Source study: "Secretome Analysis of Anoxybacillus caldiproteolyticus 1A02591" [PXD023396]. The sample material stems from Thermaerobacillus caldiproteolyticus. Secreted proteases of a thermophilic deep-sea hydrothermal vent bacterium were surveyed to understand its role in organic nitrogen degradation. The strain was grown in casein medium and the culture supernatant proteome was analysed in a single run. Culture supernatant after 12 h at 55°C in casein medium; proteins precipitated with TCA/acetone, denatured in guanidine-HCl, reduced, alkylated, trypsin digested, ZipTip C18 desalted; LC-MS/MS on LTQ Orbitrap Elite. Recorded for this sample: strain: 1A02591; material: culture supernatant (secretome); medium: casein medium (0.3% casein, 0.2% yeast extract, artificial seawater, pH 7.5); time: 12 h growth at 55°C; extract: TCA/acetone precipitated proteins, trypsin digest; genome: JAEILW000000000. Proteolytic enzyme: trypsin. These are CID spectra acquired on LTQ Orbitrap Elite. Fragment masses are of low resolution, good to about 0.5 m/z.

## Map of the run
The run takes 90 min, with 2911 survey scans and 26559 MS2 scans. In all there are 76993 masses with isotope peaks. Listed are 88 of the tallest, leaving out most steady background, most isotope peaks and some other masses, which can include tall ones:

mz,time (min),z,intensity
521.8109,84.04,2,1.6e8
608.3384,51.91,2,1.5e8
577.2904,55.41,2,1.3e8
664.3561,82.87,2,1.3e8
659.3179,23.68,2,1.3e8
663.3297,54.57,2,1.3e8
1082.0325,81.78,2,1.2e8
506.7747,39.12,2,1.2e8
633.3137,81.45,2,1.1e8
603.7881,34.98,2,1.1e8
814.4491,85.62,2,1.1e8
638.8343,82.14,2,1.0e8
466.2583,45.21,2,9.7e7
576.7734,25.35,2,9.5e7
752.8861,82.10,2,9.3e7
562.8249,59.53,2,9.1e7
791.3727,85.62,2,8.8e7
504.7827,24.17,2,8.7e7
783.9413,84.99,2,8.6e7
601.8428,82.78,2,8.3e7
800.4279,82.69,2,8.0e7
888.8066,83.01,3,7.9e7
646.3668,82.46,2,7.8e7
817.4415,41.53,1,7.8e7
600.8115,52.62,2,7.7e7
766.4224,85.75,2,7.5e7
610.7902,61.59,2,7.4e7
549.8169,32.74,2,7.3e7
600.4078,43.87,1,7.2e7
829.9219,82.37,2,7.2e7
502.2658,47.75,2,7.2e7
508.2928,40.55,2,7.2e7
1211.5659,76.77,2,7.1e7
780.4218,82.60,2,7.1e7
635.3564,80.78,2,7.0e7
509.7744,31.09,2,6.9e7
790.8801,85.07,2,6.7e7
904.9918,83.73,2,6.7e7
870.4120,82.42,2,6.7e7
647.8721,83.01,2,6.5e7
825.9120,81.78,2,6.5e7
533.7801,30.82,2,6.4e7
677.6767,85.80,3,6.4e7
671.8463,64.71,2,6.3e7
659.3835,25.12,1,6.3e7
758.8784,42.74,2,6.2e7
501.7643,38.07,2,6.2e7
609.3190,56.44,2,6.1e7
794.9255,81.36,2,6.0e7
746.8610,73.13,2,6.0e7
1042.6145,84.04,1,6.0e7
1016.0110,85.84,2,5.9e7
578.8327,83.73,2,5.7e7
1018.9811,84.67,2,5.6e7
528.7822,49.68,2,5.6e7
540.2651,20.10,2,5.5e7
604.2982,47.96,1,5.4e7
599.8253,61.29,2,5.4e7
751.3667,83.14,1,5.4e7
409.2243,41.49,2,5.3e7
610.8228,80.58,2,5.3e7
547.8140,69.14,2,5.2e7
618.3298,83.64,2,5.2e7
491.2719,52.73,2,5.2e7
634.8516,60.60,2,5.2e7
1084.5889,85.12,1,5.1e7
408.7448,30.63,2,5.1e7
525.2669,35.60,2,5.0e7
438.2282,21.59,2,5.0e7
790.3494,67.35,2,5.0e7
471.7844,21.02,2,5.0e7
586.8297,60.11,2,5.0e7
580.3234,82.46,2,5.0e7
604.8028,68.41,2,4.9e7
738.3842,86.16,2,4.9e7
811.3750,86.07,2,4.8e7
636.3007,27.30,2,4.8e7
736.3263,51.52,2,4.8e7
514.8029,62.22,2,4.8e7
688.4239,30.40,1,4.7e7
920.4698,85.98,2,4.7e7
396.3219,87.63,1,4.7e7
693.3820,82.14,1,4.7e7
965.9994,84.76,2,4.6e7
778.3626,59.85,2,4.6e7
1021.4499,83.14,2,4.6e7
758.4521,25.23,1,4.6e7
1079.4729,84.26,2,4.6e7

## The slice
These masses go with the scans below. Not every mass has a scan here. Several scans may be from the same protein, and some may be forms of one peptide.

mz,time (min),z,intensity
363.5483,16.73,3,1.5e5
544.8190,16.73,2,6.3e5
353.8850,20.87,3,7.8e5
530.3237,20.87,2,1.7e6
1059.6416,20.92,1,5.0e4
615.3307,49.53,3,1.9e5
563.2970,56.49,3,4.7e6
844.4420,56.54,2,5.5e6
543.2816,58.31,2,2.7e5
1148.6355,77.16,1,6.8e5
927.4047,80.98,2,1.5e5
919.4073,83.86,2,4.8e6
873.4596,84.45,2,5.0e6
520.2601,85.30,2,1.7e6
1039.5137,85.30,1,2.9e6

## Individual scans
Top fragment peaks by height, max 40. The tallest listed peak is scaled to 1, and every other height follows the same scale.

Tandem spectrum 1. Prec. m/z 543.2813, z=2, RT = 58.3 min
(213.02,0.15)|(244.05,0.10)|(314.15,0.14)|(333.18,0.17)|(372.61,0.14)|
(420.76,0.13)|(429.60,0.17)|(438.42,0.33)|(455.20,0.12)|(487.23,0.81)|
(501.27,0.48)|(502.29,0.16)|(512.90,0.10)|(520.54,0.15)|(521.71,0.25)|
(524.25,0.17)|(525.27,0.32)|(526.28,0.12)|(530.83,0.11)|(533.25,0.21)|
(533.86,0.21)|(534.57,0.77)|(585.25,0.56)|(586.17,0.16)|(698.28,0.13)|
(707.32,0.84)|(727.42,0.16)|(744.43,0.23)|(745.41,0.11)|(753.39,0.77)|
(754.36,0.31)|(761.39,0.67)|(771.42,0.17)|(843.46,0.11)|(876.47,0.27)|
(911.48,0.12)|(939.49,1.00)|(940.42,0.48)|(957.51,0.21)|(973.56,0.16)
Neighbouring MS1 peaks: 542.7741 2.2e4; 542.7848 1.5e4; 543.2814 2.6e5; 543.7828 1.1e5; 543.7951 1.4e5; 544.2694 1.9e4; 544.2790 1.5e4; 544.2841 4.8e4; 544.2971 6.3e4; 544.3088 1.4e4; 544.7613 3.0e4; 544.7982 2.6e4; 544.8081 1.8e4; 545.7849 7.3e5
What each peak is: 333.18 y2, 501.27 y4, 744.43 y6, 438.42 y7^2+, 585.25 b5, 753.39 b7, 939.49 b8, 727.42 y6-NH3, 957.51 y8-NH3, 314.15 a3, 911.48 a8, 534.57 p-H2O^2+, 502.29 y4 isotope, 586.17 b5 isotope, 745.41 y6 isotope, 754.36 b7 isotope, 940.42 b8 isotope
Suggested sequence: [Gln->pyro-Glu]-QVMSRPAWK
Probability correct: 99%

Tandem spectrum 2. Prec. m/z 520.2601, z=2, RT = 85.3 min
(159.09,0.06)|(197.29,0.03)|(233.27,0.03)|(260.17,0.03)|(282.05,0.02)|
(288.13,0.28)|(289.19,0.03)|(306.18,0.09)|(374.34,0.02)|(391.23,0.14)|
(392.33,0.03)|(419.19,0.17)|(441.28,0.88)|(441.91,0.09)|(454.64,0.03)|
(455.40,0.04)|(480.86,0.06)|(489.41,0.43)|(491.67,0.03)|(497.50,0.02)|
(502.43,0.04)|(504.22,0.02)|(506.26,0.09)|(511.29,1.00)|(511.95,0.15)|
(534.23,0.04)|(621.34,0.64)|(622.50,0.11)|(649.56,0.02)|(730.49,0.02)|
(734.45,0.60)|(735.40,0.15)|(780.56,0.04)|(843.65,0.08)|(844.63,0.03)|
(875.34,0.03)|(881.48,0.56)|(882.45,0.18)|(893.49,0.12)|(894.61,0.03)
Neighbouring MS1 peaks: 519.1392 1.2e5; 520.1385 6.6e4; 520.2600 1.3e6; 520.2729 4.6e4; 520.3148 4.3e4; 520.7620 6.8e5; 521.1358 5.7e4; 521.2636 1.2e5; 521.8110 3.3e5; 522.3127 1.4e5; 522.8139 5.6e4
What each peak is: 260.17 y2, 391.23 y3, 506.26 y4, 621.34 y5, 734.45 y6, 881.48 y7, 441.28 y7^2+, 159.09 b2, 306.18 b3, 419.19 b4, 534.23 b5, 893.49 b8, 374.34 y3-NH3, 288.13 b3-H2O, 875.34 b8-H2O, 511.29 p-H2O^2+, 392.33 y3 isotope, 622.50 y5 isotope, 735.40 y6 isotope, 882.45 y7 isotope, 894.61 b8 isotope
Suggested sequence: GTFIDDMLK
Probability correct: 99%

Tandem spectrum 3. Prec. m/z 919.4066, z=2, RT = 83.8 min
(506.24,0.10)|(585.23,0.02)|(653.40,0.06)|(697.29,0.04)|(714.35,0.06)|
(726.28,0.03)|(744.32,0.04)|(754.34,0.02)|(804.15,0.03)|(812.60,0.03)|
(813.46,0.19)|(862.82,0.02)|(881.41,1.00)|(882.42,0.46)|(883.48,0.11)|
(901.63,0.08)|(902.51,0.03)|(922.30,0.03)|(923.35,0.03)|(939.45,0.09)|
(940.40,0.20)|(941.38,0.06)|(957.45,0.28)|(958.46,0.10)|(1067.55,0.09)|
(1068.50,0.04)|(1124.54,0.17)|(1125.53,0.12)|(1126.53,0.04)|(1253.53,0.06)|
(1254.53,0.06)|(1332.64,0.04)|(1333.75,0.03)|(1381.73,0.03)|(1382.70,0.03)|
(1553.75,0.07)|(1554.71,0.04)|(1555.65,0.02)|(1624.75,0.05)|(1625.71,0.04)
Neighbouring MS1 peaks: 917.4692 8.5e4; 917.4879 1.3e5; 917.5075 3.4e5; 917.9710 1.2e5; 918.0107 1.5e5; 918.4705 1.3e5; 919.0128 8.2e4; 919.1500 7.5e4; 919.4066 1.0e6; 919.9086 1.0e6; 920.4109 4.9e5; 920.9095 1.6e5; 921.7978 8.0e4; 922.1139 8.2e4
What each peak is: 506.24 y4, 653.40 y5, 881.41 y7, 1067.55 y8, 1124.54 y9, 1253.53 y10, 1381.73 y11, 1553.75 y13, 1624.75 y14, 585.23 b6, 714.35 b7, 957.45 b9, 1332.64 b12, 697.29 b7-NH3, 754.34 b8-NH3, 939.45 b9-H2O, 940.40 b9-NH3, 882.42 y7 isotope, 941.38 b9-NH3 isotope, 958.46 b9 isotope, 1068.50 y8 isotope, 1125.53 y9 isotope, 1254.53 y10 isotope, 1333.75 b12 isotope, 1382.70 y11 isotope, 1554.71 y13 isotope, 1625.71 y14 isotope
Suggested sequence: NVAGDQEGWPMFTEEK
Probability correct: 99%

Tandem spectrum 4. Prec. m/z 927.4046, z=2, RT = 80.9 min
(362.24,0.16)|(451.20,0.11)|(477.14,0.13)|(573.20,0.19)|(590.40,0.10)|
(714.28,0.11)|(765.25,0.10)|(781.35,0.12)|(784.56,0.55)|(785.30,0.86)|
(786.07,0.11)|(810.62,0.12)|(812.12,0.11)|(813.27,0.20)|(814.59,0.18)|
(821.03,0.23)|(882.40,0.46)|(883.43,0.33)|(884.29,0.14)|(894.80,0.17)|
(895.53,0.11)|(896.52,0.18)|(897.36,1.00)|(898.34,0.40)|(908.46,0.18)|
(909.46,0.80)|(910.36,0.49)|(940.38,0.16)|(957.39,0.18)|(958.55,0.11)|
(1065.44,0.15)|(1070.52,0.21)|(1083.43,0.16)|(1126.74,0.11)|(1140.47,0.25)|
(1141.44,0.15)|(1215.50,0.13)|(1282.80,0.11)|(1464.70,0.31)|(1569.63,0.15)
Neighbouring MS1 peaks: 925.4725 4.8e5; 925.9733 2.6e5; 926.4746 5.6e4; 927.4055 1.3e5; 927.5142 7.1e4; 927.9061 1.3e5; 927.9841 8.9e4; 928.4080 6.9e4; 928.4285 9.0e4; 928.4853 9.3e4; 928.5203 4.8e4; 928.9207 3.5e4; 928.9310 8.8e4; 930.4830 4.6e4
Compared with scan 3, the neutral mass is about 16.00 Da heavier. Recurring here: that scan's b7 and b9. Moved by the same mass: that scan's y7 to 897.36, y8 to 1083.43, y9 to 1140.47, y13 to 1569.63.
What each peak is: 897.36 y7, 1083.43 y8, 1140.47 y9, 1569.63 y13, 785.30 y13^2+, 821.03 y14^2+, 714.28 b7, 957.39 b9, 1065.44 y8-H2O, 940.38 b9-NH3, 898.34 y7 isotope, 958.55 b9 isotope, 1141.44 y9 isotope
Suggested sequence: NVAGDQEGWPM[Oxidation]FTEEK
Probability correct: 90%

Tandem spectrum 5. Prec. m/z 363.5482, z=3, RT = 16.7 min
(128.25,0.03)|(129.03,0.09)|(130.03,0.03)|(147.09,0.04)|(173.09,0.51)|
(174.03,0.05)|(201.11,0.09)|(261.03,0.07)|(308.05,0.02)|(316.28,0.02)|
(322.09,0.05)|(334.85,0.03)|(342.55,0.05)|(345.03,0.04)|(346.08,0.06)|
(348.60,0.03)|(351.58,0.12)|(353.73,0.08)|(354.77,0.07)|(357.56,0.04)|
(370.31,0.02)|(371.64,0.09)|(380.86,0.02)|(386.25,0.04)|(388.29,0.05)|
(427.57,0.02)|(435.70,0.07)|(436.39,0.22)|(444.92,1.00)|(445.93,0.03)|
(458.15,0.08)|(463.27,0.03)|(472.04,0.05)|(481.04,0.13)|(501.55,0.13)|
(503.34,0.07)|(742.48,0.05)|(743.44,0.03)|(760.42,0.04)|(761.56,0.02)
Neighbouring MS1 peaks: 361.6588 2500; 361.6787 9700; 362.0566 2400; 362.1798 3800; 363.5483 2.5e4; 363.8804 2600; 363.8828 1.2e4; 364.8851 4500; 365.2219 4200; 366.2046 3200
What each peak is: 147.09 y1, 388.29 y3, 503.34 y4, 316.28 y5^2+, 760.42 y6, 444.92 y7^2+, 501.55 y8^2+, 201.11 b2, 458.15 b4, 351.58 b6^2+, 129.03 y1-H2O, 370.31 y3-H2O, 371.64 y6-H2O^2+, 173.09 a2, 761.56 y6 isotope
Suggested sequence: SIKEKDQLK
Probability correct: 99%

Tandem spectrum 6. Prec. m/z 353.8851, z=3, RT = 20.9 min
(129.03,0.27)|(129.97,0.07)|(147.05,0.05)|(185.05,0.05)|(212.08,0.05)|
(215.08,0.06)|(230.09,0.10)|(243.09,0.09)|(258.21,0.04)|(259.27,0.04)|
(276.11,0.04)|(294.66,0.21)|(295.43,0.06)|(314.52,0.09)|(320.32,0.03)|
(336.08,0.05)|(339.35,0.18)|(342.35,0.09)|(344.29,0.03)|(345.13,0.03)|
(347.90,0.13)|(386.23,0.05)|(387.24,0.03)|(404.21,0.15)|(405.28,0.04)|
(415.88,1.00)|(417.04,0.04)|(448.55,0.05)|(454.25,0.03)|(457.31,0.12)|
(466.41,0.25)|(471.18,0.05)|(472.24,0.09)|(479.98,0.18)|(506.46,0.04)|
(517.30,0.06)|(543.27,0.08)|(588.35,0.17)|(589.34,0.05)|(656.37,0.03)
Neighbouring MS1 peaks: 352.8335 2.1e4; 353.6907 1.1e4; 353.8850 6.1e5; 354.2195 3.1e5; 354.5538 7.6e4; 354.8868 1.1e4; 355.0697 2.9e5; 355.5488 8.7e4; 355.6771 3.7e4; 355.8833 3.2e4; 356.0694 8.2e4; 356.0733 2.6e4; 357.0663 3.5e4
What each peak is: 147.05 y1, 276.11 y2, 404.21 y3, 517.30 y4, 588.35 y5, 294.66 y5^2+, 415.88 y7^2+, 479.98 y8^2+, 230.09 b2, 472.24 b4, 543.27 b5, 656.37 b6, 457.31 b8^2+, 129.03 y1-H2O, 258.21 y2-H2O, 386.23 y3-H2O, 212.08 b2-H2O, 454.25 b4-H2O, 347.90 p-H2O^3+, 405.28 y3 isotope, 589.34 y5 isotope
Suggested sequence: TKLEAIKEK
Probability correct: 99%

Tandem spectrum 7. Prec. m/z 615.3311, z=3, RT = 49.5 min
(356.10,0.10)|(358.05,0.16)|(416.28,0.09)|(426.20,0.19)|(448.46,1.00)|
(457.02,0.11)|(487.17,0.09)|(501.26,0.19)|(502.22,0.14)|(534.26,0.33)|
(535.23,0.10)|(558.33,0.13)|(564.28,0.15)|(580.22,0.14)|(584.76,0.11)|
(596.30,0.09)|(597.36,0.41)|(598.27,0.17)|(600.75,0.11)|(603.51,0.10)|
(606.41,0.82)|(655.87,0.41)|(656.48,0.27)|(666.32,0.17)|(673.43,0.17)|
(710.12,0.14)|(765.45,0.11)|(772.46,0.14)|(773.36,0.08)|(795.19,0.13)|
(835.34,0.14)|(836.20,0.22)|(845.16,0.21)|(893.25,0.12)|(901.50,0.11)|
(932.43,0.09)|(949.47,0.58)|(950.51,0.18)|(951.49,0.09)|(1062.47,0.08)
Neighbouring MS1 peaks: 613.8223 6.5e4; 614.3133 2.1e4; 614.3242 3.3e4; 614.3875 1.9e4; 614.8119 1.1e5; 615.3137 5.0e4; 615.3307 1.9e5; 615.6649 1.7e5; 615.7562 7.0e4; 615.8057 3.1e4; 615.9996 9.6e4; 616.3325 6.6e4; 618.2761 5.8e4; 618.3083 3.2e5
What each peak is: 426.20 y4, 448.46 y8^2+, 606.41 y11^2+, 655.87 y12^2+, 795.19 y14^2+, 534.26 b4, 949.47 b8, 1062.47 b9, 710.12 b12^2+, 564.28 y5-H2O, 666.32 y6-NH3, 765.45 y7-NH3, 597.36 y11-H2O^2+, 835.34 b15^2+ or y15-H2O^2+, 535.23 b4 isotope, 950.51 b8 isotope
Suggested sequence: RVYDVNSDLVTRPGPR
Probability correct: 90%

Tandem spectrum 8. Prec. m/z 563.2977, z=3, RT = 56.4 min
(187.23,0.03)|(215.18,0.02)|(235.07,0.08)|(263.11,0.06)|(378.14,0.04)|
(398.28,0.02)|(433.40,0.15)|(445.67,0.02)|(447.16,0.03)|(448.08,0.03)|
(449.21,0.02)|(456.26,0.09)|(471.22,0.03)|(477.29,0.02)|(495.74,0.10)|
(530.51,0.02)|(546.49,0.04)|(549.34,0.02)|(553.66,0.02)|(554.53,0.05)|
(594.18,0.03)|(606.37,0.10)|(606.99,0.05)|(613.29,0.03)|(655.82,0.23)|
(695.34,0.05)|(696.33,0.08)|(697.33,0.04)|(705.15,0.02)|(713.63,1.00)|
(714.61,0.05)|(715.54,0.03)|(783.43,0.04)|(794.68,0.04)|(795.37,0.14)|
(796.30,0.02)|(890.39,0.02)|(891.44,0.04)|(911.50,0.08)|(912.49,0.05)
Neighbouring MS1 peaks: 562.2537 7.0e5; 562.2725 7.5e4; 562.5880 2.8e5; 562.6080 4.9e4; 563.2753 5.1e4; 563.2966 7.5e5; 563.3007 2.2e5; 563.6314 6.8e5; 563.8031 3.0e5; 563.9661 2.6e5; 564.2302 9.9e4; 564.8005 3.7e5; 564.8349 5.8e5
Compared with scan 7, the neutral mass is about 156.10 Da lighter. Shared peaks include that scan's y11^2+, y12^2+ and y14^2+. Shifted by that mass: scan 7's b4 to 378.14 (b3 here).
What each peak is: 549.34 y10^2+, 606.37 y11^2+, 655.82 y12^2+, 713.63 y13^2+, 795.37 y14^2+, 263.11 b2, 378.14 b3, 477.29 b4, 235.07 a2
Suggested sequence: VYDVNSDLVTRPGPR
Probability correct: 90%

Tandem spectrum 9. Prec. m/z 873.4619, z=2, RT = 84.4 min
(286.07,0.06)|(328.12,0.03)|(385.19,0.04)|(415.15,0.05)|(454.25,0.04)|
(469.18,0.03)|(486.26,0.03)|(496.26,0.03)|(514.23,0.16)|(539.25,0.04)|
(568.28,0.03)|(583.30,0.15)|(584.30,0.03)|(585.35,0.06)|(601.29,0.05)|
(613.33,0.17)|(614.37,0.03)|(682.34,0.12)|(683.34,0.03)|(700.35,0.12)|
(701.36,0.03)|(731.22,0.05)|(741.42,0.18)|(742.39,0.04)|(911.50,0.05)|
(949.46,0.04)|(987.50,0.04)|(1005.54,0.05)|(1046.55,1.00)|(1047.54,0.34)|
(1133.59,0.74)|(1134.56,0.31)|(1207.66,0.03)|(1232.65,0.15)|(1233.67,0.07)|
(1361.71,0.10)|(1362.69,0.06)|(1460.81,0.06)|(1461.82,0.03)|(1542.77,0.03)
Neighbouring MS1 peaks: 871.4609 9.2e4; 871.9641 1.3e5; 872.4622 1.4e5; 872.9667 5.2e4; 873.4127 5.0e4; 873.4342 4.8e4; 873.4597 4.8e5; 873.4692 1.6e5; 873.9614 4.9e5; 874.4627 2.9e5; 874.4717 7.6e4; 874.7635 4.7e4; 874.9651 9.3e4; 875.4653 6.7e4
What each peak is: 539.25 y5, 949.46 y9, 1046.55 y10, 1133.59 y11, 1232.65 y12, 1361.71 y13, 1460.81 y14, 286.07 b2, 385.19 b3, 514.23 b4, 613.33 b5, 700.35 b6, 1207.66 b11, 1542.77 b14, 496.26 b4-H2O, 682.34 b6-H2O, 486.26 a4, 585.35 a5, 614.37 b5 isotope, 701.36 b6 isotope, 1047.54 y10 isotope, 1134.56 y11 isotope, 1233.67 y12 isotope, 1362.69 y13 isotope, 1461.82 y14 isotope
Suggested sequence: VWVEVSPAPEIYTAGK
Probability correct: 99%

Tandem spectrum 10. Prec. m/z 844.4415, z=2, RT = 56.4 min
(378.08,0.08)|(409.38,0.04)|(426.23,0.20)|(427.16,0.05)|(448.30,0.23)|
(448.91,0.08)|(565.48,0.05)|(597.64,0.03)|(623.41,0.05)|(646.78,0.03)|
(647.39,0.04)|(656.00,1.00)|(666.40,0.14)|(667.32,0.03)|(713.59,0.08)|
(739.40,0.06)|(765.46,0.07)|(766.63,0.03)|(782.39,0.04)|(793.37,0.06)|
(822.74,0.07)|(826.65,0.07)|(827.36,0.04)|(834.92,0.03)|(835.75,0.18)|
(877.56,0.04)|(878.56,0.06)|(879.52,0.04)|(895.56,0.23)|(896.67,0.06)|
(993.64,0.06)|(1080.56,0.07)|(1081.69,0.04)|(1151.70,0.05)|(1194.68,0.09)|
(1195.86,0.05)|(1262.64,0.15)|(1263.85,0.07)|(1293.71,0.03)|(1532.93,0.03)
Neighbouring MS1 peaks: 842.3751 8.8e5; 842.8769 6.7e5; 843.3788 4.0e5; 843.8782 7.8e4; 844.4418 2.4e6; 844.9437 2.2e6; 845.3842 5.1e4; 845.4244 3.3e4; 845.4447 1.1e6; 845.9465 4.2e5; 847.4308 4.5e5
Same neutral mass as scan 8, in a different charge state and at about the same time. Shared peaks include that scan's b3, y12^2+ and y13^2+.
What each peak is: 426.23 y4, 782.39 y7, 895.56 y8, 448.30 y8^2+, 656.00 y12^2+, 713.59 y13^2+, 378.08 b3, 793.37 b7, 1262.64 b11, 666.40 y6-NH3, 765.46 y7-NH3, 877.56 y8-H2O, 878.56 y8-NH3, 993.64 y9-NH3, 1080.56 y10-NH3, 1194.68 y11-NH3, 1293.71 y12-NH3, 835.75 p-H2O^2+, 427.16 y4 isotope, 667.32 y6-NH3 isotope, 766.63 y7-NH3 isotope, 879.52 y8-NH3 isotope, 896.67 y8 isotope, 1081.69 y10-NH3 isotope, 1195.86 y11-NH3 isotope
Suggested sequence: VYDVNSDLVTRPGPR
Probability correct: 90%

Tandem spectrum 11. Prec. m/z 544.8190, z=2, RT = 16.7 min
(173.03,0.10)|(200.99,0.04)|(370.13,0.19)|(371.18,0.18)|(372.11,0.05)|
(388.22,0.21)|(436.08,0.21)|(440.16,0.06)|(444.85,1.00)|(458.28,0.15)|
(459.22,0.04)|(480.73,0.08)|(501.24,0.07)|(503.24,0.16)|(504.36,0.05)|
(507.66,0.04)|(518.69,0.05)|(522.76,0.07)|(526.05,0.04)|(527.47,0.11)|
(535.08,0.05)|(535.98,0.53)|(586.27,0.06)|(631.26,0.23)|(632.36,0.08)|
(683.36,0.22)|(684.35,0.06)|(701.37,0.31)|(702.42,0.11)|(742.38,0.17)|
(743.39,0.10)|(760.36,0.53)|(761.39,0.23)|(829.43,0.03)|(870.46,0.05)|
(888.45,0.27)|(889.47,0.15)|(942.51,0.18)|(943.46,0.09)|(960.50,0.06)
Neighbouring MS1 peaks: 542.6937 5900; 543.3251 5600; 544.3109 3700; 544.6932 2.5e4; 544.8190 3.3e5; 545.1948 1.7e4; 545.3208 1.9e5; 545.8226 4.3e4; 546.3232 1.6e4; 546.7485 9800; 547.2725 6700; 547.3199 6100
The same neutral mass as scan 5, at another charge and at about the same time. The peaks in common include that scan's b2, b4, y3, y4, y6, y7^2+ and y8^2+.
What each peak is: 388.22 y3, 503.24 y4, 631.26 y5, 760.36 y6, 888.45 y7, 444.85 y7^2+, 501.24 y8^2+, 200.99 b2, 458.28 b4, 586.27 b5, 701.37 b6, 829.43 b7, 942.51 b8, 370.13 y3-H2O, 742.38 y6-H2O, 870.46 y7-H2O, 440.16 b4-H2O, 683.36 b6-H2O, 173.03 a2, 535.98 p-H2O^2+, 459.22 b4 isotope, 504.36 y4 isotope, 632.36 y5 isotope, 702.42 b6 isotope, 761.39 y6 isotope, 889.47 y7 isotope, 943.46 b8 isotope
Suggested sequence: SIKEKDQLK
Probability correct: 99%

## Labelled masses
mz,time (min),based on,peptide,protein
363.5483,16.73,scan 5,SIKEKDQLK,Iron complex transport system substrate-binding protein (A0A7V9Z3A2)
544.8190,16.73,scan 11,SIKEKDQLK,Iron complex transport system substrate-binding protein (A0A7V9Z3A2)
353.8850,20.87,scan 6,TKLEAIKEK,Iron complex transport system substrate-binding protein (A0A7V9Z3A2)
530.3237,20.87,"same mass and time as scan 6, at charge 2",TKLEAIKEK,Iron complex transport system substrate-binding protein (A0A7V9Z3A2)
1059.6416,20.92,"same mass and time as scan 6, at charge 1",TKLEAIKEK,Iron complex transport system substrate-binding protein (A0A7V9Z3A2)
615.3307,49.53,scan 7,RVYDVNSDLVTRPGPR,Iron complex transport system substrate-binding protein (A0A7V9Z3A2)
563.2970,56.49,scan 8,VYDVNSDLVTRPGPR,Iron complex transport system substrate-binding protein (A0A7V9Z3A2)
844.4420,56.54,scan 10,VYDVNSDLVTRPGPR,Iron complex transport system substrate-binding protein (A0A7V9Z3A2)
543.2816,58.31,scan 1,[Gln->pyro-Glu]-QVMSRPAWK,Iron complex transport system substrate-binding protein (A0A7V9Z3A2)
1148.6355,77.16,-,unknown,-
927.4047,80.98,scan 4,NVAGDQEGWPM[Oxidation]FTEEK,Iron complex transport system substrate-binding protein (A0A7V9Z3A2)
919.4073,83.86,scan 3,NVAGDQEGWPMFTEEK,Iron complex transport system substrate-binding protein (A0A7V9Z3A2)
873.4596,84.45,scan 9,VWVEVSPAPEIYTAGK,Iron complex transport system substrate-binding protein (A0A7V9Z3A2)
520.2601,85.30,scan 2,GTFIDDMLK,Iron complex transport system substrate-binding protein (A0A7V9Z3A2)
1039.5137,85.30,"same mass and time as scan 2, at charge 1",GTFIDDMLK,Iron complex transport system substrate-binding protein (A0A7V9Z3A2)

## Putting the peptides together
- Scans 1, 2, 3, 4, 5, 6, 7, 8, 9, 10 and 11: 8 peptides of Iron complex transport system substrate-binding protein (HNR31_000026, A0A7V9Z3A2, Thermaerobacillus caldiproteolyticus). These scans cover residues 186-194, 197-230, 236-251, 274-282 and 291-306 of its 324 residues.